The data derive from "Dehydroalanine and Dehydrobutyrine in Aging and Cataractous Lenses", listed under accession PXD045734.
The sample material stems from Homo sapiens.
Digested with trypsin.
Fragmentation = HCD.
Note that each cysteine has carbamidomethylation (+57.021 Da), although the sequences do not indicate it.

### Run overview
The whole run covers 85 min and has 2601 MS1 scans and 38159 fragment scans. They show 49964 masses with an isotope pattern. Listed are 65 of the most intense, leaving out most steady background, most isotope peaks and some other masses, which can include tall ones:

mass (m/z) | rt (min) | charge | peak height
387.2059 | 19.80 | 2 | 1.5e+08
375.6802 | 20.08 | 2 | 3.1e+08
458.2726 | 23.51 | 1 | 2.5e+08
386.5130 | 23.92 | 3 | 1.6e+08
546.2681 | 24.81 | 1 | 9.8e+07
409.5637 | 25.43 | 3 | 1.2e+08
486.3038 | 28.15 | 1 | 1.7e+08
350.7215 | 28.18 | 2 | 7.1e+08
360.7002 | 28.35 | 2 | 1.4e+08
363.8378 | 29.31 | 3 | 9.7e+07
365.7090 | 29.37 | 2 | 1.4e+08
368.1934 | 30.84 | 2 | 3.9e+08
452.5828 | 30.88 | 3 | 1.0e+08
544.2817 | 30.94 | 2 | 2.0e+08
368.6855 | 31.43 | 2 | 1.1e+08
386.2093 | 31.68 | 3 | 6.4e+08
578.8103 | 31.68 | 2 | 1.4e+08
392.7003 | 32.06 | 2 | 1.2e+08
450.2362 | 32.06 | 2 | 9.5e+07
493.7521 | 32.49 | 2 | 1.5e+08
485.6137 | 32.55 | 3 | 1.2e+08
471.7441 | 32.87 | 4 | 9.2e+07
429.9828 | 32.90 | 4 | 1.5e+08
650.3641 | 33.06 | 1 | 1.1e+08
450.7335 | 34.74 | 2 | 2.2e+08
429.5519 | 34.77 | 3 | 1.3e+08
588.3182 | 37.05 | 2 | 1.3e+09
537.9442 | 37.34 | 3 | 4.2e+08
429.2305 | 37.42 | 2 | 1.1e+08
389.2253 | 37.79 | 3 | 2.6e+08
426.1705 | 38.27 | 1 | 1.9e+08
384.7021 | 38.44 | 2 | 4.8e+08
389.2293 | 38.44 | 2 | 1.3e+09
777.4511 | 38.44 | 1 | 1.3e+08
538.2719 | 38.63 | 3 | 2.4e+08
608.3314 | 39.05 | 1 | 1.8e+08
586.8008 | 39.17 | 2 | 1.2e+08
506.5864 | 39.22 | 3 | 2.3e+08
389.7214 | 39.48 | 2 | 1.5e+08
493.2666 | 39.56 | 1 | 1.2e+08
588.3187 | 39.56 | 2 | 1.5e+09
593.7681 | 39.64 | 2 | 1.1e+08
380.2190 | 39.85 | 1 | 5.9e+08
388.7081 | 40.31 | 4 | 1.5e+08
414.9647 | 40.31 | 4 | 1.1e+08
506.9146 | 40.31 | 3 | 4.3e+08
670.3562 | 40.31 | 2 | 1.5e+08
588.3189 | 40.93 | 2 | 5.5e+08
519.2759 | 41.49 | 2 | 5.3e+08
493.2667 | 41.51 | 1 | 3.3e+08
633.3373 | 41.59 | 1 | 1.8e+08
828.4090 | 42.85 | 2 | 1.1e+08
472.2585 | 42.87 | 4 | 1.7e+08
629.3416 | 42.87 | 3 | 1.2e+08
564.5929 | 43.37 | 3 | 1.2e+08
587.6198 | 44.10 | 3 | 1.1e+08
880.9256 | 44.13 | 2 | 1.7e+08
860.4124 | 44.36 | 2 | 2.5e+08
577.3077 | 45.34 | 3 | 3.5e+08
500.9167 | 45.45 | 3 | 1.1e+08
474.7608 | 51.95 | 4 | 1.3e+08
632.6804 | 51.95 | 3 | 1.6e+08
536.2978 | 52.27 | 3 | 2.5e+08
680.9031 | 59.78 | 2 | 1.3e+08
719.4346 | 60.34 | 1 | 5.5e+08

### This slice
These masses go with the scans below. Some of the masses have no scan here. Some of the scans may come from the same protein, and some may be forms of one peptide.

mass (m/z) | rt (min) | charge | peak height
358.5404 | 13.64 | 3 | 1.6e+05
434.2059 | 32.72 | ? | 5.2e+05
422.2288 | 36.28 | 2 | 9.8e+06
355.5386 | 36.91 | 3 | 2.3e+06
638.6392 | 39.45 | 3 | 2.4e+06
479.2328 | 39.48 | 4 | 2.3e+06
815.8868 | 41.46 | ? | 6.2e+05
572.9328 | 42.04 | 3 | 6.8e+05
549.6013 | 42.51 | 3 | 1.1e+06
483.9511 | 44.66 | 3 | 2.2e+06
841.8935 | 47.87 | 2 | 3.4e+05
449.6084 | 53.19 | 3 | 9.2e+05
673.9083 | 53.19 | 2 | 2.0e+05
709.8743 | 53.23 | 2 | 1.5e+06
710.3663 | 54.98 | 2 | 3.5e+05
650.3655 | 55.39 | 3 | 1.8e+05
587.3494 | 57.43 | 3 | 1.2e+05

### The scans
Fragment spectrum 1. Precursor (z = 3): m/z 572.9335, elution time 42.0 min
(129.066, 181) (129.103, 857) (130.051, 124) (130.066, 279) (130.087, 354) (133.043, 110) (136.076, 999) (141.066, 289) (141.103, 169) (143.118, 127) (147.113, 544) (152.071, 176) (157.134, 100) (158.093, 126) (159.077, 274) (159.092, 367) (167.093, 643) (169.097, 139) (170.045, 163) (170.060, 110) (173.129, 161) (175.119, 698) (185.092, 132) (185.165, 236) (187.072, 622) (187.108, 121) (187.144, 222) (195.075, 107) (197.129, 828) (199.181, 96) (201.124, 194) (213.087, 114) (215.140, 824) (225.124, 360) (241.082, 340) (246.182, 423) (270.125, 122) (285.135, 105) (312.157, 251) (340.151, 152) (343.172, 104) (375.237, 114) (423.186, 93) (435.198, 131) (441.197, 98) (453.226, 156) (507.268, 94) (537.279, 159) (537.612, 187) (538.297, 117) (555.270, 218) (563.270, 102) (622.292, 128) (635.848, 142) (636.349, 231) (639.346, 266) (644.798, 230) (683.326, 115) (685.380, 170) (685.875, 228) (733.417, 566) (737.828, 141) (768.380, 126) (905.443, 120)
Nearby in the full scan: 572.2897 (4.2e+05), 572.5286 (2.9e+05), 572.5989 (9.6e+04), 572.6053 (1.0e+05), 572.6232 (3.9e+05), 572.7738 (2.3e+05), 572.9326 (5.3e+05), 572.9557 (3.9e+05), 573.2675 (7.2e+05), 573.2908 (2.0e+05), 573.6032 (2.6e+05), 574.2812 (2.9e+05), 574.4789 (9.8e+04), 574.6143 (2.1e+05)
Likeliest peptide: no peptide assigned

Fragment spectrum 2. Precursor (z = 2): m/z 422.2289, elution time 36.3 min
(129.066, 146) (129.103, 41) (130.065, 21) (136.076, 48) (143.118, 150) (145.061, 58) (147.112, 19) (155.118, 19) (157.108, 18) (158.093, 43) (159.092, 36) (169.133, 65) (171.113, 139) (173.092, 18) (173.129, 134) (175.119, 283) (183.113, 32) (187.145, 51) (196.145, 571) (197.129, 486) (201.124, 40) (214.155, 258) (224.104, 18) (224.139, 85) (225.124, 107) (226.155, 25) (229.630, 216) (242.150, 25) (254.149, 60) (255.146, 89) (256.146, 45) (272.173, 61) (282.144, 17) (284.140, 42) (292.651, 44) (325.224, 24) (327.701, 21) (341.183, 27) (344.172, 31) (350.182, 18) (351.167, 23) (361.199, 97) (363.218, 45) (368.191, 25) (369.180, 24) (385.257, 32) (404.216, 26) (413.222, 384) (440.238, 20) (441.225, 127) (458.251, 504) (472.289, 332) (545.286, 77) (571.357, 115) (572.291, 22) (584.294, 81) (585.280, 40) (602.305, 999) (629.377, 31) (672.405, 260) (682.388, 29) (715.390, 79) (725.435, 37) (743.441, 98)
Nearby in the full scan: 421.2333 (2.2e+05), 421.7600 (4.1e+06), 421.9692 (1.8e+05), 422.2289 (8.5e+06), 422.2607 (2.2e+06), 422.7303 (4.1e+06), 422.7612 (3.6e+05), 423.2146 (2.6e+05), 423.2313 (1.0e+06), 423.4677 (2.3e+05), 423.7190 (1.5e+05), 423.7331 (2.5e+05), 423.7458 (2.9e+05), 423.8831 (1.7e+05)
Likeliest peptide: QIGSPWR
Estimated probability: 98%
From: Aldehyde dehydrogenase 1A1 (ALDH1A1, P00352) (or a close relative)
Peak annotations:
| m/z | ion |
|---|---|
| 143.118 | IG-CO internal |
| 145.061 | GS internal |
| 157.108 | y1-H2O+ |
| 158.093 | y1-NH3+ |
| 159.092 | imm W |
| 171.113 | IG internal |
| 175.119 | y1+ |
| 214.155 | a2+ |
| 224.139 | b2-H2O+ |
| 225.124 | b2-NH3+ |
| 242.150 | b2+ |
| 256.146 | PW-CO internal |
| 282.144 | b3-NH3+ |
| 284.140 | PW internal |
| 292.651 | y5-H2O++ |
| 344.172 | y2-NH3+ |
| 361.199 | y2+ |
| 368.191 | b4-H2O+ |
| 369.180 | b4-NH3+ |
| 413.222 | p-H2O++ |
| 440.238 | y3-H2O+ |
| 441.225 | y3-NH3+ |
| 458.251 | y3+ |
| 545.286 | y4+ |
| 584.294 | y5-H2O+ |
| 585.280 | y5-NH3+ |
| 602.305 | y5+ |
| 715.390 | y6+ |

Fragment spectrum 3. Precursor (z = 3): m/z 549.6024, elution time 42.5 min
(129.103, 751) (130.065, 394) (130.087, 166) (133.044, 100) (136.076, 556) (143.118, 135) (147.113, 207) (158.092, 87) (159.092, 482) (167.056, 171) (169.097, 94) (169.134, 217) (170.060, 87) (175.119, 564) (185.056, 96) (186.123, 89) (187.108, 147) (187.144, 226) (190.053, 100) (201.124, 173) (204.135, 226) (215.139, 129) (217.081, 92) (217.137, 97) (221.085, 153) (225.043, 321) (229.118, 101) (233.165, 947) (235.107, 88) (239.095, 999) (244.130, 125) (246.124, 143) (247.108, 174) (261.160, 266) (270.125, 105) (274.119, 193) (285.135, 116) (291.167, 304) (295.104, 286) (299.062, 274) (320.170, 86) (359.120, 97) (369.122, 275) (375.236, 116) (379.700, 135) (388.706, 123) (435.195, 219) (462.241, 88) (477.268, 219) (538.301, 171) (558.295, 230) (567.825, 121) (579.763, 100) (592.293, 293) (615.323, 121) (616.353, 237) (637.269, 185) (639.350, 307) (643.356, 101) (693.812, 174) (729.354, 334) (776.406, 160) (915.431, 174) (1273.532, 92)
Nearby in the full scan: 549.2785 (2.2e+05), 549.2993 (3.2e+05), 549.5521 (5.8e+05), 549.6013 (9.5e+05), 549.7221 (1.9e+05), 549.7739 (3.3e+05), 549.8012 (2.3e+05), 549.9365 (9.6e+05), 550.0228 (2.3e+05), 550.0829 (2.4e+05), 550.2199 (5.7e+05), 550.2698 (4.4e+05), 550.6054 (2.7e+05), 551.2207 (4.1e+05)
Likeliest peptide: IFIN[Deamidated]NEWHDSVSGK
Estimated probability: 95%
From: Aldehyde dehydrogenase 1A1 (ALDH1A1, P00352)
Peak annotations:
| m/z | ion |
|---|---|
| 129.103 | y1-H2O+ |
| 130.087 | y1-NH3+ |
| 147.113 | y1+ |
| 159.092 | imm W |
| 186.123 | y2-H2O+ |
| 187.108 | y2-NH3+ |
| 204.135 | y2+ |
| 233.165 | a2+ |
| 244.130 | VSG internal |
| 261.160 | b2+ |
| 291.167 | y3+ |
| 359.120 | N[Deamidated]NE internal |
| 477.268 | y5+ |
| 579.763 | y10++ |
| 592.293 | y6+ |
| 637.269 | y11++ |
| 693.812 | y12++ |
| 729.354 | y7+ |
| 915.431 | y8+ |

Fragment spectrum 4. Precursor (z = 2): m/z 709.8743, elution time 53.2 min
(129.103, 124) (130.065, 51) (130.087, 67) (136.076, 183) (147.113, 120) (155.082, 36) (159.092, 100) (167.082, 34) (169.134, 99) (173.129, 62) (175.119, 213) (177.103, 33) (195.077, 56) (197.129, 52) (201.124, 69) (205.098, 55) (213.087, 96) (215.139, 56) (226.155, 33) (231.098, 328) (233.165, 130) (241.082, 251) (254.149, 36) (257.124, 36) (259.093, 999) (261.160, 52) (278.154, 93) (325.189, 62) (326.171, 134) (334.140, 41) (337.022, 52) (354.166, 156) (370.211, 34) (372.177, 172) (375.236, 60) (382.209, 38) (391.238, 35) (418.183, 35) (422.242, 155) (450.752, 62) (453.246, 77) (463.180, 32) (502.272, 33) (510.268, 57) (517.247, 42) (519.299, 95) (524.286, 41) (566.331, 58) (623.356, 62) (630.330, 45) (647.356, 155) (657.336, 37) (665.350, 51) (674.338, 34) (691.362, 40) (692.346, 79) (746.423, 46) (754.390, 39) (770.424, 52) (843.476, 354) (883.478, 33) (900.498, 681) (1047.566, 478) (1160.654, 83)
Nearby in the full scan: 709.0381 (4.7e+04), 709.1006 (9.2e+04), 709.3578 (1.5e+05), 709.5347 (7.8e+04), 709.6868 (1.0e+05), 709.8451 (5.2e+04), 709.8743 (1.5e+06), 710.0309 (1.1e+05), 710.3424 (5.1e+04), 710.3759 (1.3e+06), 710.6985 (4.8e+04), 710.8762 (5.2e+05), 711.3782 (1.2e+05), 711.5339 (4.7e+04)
Likeliest peptide: EEIFGPVQQIMK
Estimated probability: 99%
From: Aldehyde dehydrogenase 1A1 (ALDH1A1, P00352)
Peak annotations:
| m/z | ion |
|---|---|
| 129.103 | y1-H2O+ |
| 130.087 | y1-NH3+ |
| 147.113 | y1+ |
| 155.082 | GP internal |
| 169.134 | PV-CO internal |
| 177.103 | FG-CO internal |
| 197.129 | PV internal |
| 205.098 | FG internal |
| 231.098 | a2+ |
| 233.165 | IF-CO internal |
| 241.082 | b2-H2O+ |
| 254.149 | GPV internal |
| 257.124 | QQ internal |
| 259.093 | b2+ |
| 261.160 | IF internal |
| 278.154 | y2+ |
| 325.189 | PVQ internal |
| 354.166 | b3-H2O+ |
| 370.211 | QQI internal |
| 372.177 | b3+ |
| 382.209 | GPVQ internal |
| 391.238 | y3+ |
| 422.242 | y7++ |
| 450.752 | y8++ |
| 453.246 | PVQQ internal |
| 502.272 | y4-NH3+ |
| 519.299 | y4+ |
| 524.286 | y9++ |
| 566.331 | PVQQI internal |
| 630.330 | y5-NH3+ |
| 647.356 | y5+ |
| 746.423 | y6+ |
| 843.476 | y7+ |
| 883.478 | y8-NH3+ |
| 900.498 | y8+ |
| 1047.566 | y9+ |
| 1160.654 | y10+ |

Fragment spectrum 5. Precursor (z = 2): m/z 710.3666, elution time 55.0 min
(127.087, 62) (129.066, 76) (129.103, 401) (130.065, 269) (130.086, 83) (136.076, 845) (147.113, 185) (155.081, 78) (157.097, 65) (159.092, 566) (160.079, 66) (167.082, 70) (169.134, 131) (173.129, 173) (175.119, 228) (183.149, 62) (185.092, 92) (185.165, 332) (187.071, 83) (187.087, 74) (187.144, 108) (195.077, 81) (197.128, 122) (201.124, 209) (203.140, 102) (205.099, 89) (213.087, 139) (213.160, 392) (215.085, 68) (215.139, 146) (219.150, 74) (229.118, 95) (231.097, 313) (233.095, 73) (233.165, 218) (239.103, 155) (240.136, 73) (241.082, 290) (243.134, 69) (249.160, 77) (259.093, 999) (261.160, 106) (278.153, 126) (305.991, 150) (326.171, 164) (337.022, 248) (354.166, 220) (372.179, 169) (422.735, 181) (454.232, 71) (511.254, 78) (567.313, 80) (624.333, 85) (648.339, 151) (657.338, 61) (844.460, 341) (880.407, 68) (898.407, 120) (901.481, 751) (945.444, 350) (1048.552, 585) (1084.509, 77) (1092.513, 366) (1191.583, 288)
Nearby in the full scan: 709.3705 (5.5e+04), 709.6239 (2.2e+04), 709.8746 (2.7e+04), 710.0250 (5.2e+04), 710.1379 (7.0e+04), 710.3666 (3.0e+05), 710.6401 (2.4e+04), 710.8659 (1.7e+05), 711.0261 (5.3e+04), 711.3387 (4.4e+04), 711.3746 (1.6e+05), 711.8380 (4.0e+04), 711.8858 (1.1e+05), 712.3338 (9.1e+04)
Against scan 4, the neutral mass is about 0.98 Da heavier. The peaks in common include scan 4's b2+, b3+, y1+ and y2+. Moved by the same mass, divided by the ion's charge: scan 4's y5+ to 648.339, y7+ to 844.460, y7++ to 422.735, y8+ to 901.481, y9+ to 1048.552.
Likeliest peptide: EEIFGPVQ[Deamidated]QIMK
Estimated probability: 55%
Competing matches: EEIFGPVQQ[Deamidated]IMK (prob. 40%)
The site of the modification is ambiguous.
From: Aldehyde dehydrogenase 1A1 (ALDH1A1, P00352)
Peak annotations (best match):
| m/z | ion |
|---|---|
| 129.103 | y1-H2O+ |
| 130.086 | y1-NH3+ |
| 147.113 | y1+ |
| 231.097 | a2+ |
| 241.082 | b2-H2O+ |
| 259.093 | b2+ |
| 278.153 | y2+ |
| 326.171 | PVQ[Deamidated] internal |
| 354.166 | b3-H2O+ |
| 372.179 | b3+ |
| 422.735 | y7++ |
| 454.232 | PVQ[Deamidated]Q internal |
| 567.313 | PVQ[Deamidated]QI internal |
| 648.339 | y5+ |
| 844.460 | y7+ |
| 901.481 | y8+ |
| 1048.552 | y9+ |

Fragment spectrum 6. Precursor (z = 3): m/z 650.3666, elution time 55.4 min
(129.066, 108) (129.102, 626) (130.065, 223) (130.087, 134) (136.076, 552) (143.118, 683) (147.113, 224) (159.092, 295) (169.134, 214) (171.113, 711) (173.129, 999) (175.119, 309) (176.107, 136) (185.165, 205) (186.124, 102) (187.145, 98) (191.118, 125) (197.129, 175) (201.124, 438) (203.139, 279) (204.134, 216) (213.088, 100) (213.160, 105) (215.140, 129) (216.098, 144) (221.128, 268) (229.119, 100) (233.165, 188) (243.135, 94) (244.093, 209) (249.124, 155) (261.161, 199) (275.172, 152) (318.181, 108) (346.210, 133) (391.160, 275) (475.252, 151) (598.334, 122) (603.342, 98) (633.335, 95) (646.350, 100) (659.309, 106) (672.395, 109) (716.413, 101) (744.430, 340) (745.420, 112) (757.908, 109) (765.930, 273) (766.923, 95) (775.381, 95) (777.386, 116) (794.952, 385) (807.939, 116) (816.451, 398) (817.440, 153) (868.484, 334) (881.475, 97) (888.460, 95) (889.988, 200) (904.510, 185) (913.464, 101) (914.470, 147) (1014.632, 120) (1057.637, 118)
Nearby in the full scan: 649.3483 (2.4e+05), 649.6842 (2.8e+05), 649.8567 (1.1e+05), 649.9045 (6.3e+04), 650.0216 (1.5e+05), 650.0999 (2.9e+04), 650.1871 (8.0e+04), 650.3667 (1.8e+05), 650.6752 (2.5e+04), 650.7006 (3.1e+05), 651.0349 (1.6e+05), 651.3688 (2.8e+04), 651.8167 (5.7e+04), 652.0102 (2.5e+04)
Likeliest peptide: VAFTGSTEVGKLIK[Carbamyl]EAAGK
Estimated probability: 45%
Competing matches: VAFTGSTEVGK[Carbamyl]LIKEAAGK (prob. 25%); none of these (prob. 30%)
The site of the modification is ambiguous.
From: Aldehyde dehydrogenase 1A1 (ALDH1A1, P00352), if the peptide is right
Peak annotations (best match):
| m/z | ion |
|---|---|
| 129.102 | y1-H2O+ |
| 130.087 | y1-NH3+ |
| 143.118 | a2+ |
| 147.113 | y1+ |
| 171.113 | b2+ |
| 186.124 | y2-H2O+ |
| 204.134 | y2+ |
| 275.172 | y3+ |
| 318.181 | b3+ |
| 346.210 | y4+ |
| 475.252 | y5+ |
| 646.350 | y6+ |
| 765.930 | y15++ |
| 807.939 | y16-NH3++ |
| 816.451 | y16++ |
| 881.475 | y17-NH3++ |
| 889.988 | y17++ |
| 1057.637 | y10+ |

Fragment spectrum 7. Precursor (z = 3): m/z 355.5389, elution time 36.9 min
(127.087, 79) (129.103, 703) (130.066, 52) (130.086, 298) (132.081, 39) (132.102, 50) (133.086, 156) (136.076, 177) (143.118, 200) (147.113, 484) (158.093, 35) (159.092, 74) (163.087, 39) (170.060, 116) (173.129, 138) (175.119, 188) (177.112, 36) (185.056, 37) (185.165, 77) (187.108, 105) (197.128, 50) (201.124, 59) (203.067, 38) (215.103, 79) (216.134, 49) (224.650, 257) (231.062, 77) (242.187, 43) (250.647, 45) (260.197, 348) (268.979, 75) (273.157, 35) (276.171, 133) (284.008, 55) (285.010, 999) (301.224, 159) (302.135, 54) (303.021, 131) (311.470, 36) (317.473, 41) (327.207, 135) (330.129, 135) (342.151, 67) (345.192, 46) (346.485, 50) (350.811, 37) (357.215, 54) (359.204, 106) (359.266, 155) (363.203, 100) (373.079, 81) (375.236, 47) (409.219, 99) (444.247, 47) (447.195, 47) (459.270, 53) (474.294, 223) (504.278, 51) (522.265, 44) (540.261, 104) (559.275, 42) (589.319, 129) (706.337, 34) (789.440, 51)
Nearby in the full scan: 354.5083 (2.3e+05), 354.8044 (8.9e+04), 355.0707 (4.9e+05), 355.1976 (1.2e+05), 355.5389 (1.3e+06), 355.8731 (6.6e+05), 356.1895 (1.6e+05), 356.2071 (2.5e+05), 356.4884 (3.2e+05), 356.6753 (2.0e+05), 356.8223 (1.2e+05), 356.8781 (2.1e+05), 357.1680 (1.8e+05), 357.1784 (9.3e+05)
Likeliest peptide: FKSLDDVIK
Estimated probability: 99%
From: Aldehyde dehydrogenase 1A1 (ALDH1A1, P00352)
Peak annotations:
| m/z | ion |
|---|---|
| 129.103 | y1-H2O+ |
| 130.086 | y1-NH3+ |
| 147.113 | y1+ |
| 242.187 | y2-H2O+ |
| 260.197 | y2+ |
| 276.171 | b2+ |
| 330.129 | DDV internal |
| 345.192 | b3-H2O+ |
| 359.266 | y3+ |
| 363.203 | b3+ |
| 444.247 | KSLD internal |
| 459.270 | y8++ |
| 474.294 | y4+ |
| 589.319 | y5+ |
| 706.337 | b6+ |
| 789.440 | y7+ |

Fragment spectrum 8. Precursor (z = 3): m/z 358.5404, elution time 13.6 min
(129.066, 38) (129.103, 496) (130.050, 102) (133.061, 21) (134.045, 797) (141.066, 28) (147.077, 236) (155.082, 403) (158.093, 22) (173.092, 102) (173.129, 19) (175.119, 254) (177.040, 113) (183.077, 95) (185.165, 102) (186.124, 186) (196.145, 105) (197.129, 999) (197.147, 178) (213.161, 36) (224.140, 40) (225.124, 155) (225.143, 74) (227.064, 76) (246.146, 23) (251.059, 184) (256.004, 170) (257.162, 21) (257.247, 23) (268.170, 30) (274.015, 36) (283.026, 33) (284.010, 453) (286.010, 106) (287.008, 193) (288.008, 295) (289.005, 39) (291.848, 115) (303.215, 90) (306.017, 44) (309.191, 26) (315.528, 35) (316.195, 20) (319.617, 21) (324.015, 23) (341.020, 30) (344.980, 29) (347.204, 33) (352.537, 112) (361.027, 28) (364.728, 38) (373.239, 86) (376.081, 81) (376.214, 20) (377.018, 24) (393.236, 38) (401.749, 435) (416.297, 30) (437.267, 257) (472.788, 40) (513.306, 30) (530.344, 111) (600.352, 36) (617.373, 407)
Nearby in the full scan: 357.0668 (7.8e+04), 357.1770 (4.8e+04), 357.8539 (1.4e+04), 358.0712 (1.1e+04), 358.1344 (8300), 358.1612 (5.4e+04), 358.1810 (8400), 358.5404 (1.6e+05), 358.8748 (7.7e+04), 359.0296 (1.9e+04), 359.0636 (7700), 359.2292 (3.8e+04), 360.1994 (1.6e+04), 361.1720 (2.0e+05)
Likeliest peptide: EAAGKSNLKR
Estimated probability: 99%
From: Aldehyde dehydrogenase 1A1 (ALDH1A1, P00352)
Peak annotations:
| m/z | ion |
|---|---|
| 158.093 | y1-NH3+ |
| 173.092 | a2+ |
| 175.119 | y1+ |
| 183.077 | b2-H2O+ |
| 257.162 | y4-NH3++ |
| 268.170 | y7+++ |
| 291.848 | y8+++ |
| 303.215 | y2+ |
| 309.191 | y5++ |
| 315.528 | y9+++ |
| 352.537 | p-H2O+++ |
| 364.728 | y6-NH3++ |
| 373.239 | y6++ |
| 393.236 | y7-NH3++ |
| 401.749 | y7++ |
| 416.297 | y3+ |
| 437.267 | y8++ |
| 472.788 | y9++ |
| 530.344 | y4+ |
| 600.352 | y5-NH3+ |
| 617.373 | y5+ |

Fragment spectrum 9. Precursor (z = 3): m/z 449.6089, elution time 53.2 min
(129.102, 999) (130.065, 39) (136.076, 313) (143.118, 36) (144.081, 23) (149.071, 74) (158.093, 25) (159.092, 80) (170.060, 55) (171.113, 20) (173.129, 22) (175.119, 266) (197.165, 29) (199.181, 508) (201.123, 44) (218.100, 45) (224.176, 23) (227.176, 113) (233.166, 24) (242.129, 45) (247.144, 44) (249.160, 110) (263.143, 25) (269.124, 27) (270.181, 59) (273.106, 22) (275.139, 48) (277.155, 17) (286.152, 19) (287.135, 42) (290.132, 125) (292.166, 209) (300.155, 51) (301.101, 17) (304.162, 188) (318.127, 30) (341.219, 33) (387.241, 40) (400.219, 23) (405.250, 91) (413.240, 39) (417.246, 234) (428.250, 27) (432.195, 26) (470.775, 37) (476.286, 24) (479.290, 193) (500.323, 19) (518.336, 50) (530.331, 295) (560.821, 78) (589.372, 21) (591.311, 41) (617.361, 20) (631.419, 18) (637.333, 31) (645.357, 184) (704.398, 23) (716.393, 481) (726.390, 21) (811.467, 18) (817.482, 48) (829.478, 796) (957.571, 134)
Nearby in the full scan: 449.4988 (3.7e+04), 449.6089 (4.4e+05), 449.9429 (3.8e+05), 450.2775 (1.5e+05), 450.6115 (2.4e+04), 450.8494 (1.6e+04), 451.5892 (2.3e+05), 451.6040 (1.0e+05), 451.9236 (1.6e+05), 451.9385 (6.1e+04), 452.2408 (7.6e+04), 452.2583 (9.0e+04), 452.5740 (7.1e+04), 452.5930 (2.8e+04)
Likeliest peptide: LLYKLADLIER
Estimated probability: 99%
From: Aldehyde dehydrogenase 1A1 (ALDH1A1, P00352)
Peak annotations:
| m/z | ion |
|---|---|
| 136.076 | imm Y |
| 158.093 | y1-NH3+ |
| 175.119 | y1+ |
| 199.181 | a2+ |
| 227.176 | b2+ |
| 249.160 | LY-CO internal |
| 277.155 | LY internal |
| 286.152 | y2-H2O+ |
| 287.135 | y2-NH3+ |
| 292.166 | YK internal |
| 300.155 | LAD internal |
| 304.162 | y2+ |
| 400.219 | y3-NH3+ |
| 405.250 | LYK internal |
| 413.240 | LADL internal |
| 417.246 | y3+ |
| 428.250 | KLAD internal |
| 470.775 | y8-NH3++ |
| 476.286 | YKLA internal |
| 479.290 | y8++ |
| 500.323 | b4-H2O+ |
| 518.336 | b4+ |
| 530.331 | y4+ |
| 560.821 | y9++ |
| 617.361 | y10++ |
| 631.419 | b5+ |
| 645.357 | y5+ |
| 716.393 | y6+ |
| 811.467 | y7-H2O+ |
| 817.482 | b7+ |
| 829.478 | y7+ |
| 957.571 | y8+ |

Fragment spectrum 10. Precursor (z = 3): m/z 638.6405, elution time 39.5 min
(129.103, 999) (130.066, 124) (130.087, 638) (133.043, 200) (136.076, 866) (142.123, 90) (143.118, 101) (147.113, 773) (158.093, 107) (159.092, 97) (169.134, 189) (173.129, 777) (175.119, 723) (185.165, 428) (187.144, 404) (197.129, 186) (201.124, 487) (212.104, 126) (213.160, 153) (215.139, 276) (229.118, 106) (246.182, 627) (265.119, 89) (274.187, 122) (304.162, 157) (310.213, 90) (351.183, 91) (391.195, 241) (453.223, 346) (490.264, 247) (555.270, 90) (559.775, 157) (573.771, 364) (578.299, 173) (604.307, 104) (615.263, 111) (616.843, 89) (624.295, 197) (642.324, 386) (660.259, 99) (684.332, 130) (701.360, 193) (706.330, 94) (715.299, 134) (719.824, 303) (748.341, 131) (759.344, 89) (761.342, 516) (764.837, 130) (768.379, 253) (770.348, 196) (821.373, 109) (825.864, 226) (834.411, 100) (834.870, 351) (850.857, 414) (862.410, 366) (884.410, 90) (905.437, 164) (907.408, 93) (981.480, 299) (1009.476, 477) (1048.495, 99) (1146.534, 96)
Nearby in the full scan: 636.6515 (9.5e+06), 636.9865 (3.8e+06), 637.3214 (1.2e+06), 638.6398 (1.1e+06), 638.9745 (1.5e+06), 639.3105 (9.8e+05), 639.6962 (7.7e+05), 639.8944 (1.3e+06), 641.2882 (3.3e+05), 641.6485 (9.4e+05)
Likeliest peptide: GRELGEYGFHEYTEVK
Estimated probability: 99%
From: Aldehyde dehydrogenase 1A1 (ALDH1A1, P00352)
Peak annotations:
| m/z | ion |
|---|---|
| 129.103 | y1-H2O+ |
| 130.087 | y1-NH3+ |
| 136.076 | imm Y |
| 147.113 | y1+ |
| 201.124 | EV-CO internal |
| 229.118 | EV internal |
| 246.182 | y2+ |
| 265.119 | YT internal |
| 453.223 | y7++ |
| 555.270 | y9++ |
| 573.771 | b10++ |
| 642.324 | b6+ |
| 719.824 | b12++ |
| 761.342 | b13-H2O++ |
| 768.379 | y6+ |
| 770.348 | b13++ |
| 825.864 | b14-H2O++ |
| 834.411 | a8+ |
| 834.870 | b14++ |
| 862.410 | b8+ |
| 884.410 | b15++ |
| 905.437 | y7+ |
| 981.480 | a9+ |
| 1009.476 | b9+ |
| 1146.534 | b10+ |

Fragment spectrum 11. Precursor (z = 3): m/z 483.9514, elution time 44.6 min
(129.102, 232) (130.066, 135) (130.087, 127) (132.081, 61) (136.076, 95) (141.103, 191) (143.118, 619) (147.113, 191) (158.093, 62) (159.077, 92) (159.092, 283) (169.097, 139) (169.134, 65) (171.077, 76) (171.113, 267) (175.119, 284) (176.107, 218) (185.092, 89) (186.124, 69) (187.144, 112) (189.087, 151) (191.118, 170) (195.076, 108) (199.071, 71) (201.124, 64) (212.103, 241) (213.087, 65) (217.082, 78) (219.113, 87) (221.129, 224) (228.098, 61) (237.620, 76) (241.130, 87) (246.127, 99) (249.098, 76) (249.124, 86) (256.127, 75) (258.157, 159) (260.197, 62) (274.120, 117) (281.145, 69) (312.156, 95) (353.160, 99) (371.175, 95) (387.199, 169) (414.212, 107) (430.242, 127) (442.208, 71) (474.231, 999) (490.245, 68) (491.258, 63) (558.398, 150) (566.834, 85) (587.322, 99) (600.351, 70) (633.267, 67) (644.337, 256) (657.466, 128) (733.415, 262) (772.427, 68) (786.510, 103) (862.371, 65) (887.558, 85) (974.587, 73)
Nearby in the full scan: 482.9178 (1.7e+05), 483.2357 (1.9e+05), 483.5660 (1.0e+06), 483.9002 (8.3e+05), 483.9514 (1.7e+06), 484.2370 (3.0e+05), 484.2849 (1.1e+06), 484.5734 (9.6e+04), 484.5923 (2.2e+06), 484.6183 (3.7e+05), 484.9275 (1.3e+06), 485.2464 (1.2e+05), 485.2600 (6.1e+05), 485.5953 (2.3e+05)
Likeliest peptide: VAFTGSTEVGKLIK
Estimated probability: 99%
From: Aldehyde dehydrogenase 1A1 (ALDH1A1, P00352)
Peak annotations:
| m/z | ion |
|---|---|
| 129.102 | y1-H2O+ |
| 130.087 | y1-NH3+ |
| 143.118 | a2+ |
| 147.113 | y1+ |
| 171.113 | b2+ |
| 187.144 | y3++ |
| 260.197 | y2+ |
| 558.398 | y5+ |
| 566.834 | y11++ |
| 657.466 | y6+ |
| 786.510 | y7+ |
| 887.558 | y8+ |
| 974.587 | y9+ |

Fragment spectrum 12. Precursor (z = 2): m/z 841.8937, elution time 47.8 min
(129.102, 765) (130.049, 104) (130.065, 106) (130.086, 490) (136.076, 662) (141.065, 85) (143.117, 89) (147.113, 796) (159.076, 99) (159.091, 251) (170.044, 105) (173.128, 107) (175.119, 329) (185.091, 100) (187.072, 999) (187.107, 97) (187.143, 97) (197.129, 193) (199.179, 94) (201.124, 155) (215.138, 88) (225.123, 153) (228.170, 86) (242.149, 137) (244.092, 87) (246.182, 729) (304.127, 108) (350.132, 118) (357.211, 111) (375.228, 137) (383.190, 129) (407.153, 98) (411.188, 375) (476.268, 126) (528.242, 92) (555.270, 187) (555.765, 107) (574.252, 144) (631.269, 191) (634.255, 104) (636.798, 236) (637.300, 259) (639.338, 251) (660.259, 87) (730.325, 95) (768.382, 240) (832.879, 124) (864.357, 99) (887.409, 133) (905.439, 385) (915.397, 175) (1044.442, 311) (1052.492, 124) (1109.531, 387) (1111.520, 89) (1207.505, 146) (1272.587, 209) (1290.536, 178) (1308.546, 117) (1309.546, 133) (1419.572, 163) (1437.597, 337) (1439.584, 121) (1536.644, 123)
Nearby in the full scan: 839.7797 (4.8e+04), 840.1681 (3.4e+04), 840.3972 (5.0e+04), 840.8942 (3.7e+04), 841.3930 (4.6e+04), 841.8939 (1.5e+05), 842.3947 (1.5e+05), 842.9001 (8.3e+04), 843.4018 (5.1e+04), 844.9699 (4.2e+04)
Likeliest peptide: ELGE[Dehydrated]YGFHEYTEVK
Estimated probability: 45%
Competing matches: E[Dehydrated]LGEYGFHEYTEVK (prob. 40%); none of these (prob. 15%)
The site of the modification is ambiguous.
From: Aldehyde dehydrogenase 1A1 (ALDH1A1, P00352)
Peak annotations (best match):
| m/z | ion |
|---|---|
| 129.102 | y1-H2O+ |
| 130.086 | y1-NH3+ |
| 136.076 | imm Y |
| 147.113 | y1+ |
| 215.138 | a2+ |
| 225.123 | b2-H2O+ |
| 228.170 | y2-H2O+ |
| 246.182 | y2+ |
| 357.211 | y3-H2O+ |
| 375.228 | y3+ |
| 383.190 | a4+ |
| 411.188 | b4+ |
| 476.268 | y4+ |
| 555.270 | y9++ |
| 574.252 | b5+ |
| 631.269 | b6+ |
| 636.798 | y10++ |
| 637.300 | y10++ isotope |
| 639.338 | y5+ |
| 768.382 | y6+ |
| 832.879 | p-H2O++ |
| 887.409 | y7-H2O+ |
| 905.439 | y7+ |
| 915.397 | b8+ |
| 1044.442 | b9+ |
| 1052.492 | y8+ |
| 1109.531 | y9+ |
| 1207.505 | b10+ |
| 1272.587 | y10+ |
| 1290.536 | b11-H2O+ |
| 1308.546 | b11+ |
| 1309.546 | b11+ isotope |
| 1419.572 | b12-H2O+ |
| 1437.597 | b12+ |
| 1536.644 | b13+ |

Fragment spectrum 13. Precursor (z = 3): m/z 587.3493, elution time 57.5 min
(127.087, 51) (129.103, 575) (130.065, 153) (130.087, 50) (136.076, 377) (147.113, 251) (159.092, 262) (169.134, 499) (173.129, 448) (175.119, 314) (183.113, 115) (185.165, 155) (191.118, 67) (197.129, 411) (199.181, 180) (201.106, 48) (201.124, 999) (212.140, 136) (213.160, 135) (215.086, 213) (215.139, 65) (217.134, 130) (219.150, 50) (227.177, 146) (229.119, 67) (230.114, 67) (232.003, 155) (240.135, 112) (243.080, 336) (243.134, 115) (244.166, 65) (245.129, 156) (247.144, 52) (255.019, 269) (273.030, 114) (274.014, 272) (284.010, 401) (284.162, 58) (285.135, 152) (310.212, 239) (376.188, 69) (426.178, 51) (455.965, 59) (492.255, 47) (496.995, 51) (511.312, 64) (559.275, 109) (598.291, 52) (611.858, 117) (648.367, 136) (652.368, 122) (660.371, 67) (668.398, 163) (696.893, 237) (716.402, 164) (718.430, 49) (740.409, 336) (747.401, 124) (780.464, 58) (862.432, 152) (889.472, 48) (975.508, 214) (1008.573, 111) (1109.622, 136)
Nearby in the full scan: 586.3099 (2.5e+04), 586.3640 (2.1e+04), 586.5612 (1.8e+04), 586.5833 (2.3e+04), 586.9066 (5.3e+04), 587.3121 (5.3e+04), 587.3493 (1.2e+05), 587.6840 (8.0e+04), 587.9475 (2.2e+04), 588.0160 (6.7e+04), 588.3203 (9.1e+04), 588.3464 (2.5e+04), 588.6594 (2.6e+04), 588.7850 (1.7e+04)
Likeliest peptide: DLPVLLTDLKIQYTK
Estimated probability: 98%
From: Aldehyde dehydrogenase 1A1 (ALDH1A1, P00352)
Peak annotations:
| m/z | ion |
|---|---|
| 129.103 | y1-H2O+ |
| 130.087 | y1-NH3+ |
| 136.076 | imm Y |
| 147.113 | y1+ |
| 201.124 | a2+ |
| 229.119 | b2+ |
| 310.212 | LPV internal |
| 511.312 | y13+++ |
| 611.858 | y10++ |
| 652.368 | y5+ |
| 668.398 | y11++ |
| 780.464 | y6+ |
| 1008.573 | y8+ |
| 1109.622 | y9+ |

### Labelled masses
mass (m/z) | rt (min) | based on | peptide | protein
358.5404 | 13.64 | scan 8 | EAAGKSNLKR | ALDH1A1
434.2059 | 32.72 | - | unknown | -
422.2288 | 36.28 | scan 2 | QIGSPWR | ALDH1A1 (or a close relative)
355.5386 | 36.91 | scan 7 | FKSLDDVIK | ALDH1A1
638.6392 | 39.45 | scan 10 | GRELGEYGFHEYTEVK | ALDH1A1
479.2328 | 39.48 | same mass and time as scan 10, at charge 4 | GRELGEYGFHEYTEVK | ALDH1A1
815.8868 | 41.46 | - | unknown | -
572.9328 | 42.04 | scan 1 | unknown | -
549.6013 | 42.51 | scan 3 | IFIN[Deamidated]NEWHDSVSGK | ALDH1A1
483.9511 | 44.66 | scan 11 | VAFTGSTEVGKLIK | ALDH1A1
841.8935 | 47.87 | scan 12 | ELGE[Dehydrated]YGFHEYTEVK (site uncertain) | ALDH1A1
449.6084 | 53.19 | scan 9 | LLYKLADLIER | ALDH1A1
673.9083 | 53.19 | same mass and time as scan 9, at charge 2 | LLYKLADLIER | ALDH1A1
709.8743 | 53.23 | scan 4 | EEIFGPVQQIMK | ALDH1A1
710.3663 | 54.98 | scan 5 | EEIFGPVQ[Deamidated]QIMK (site uncertain) | ALDH1A1
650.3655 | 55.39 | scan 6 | VAFTGSTEVGKLIK[Carbamyl]EAAGK (only a guess) | ALDH1A1, if the peptide is right
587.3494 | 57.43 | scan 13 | DLPVLLTDLKIQYTK | ALDH1A1

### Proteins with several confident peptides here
- Scans 2, 3, 4, 5, 7, 8, 9, 10, 11, 12 and 13: 10 peptides of Aldehyde dehydrogenase 1A1 (ALDH1A1, P00352). These scans cover residues 8-36, 72-78, 88-98, 242-265, 399-419 and 475-490 of its 501 residues. 1 of the peptides could also come from a close relative. Scan 6 may belong here too.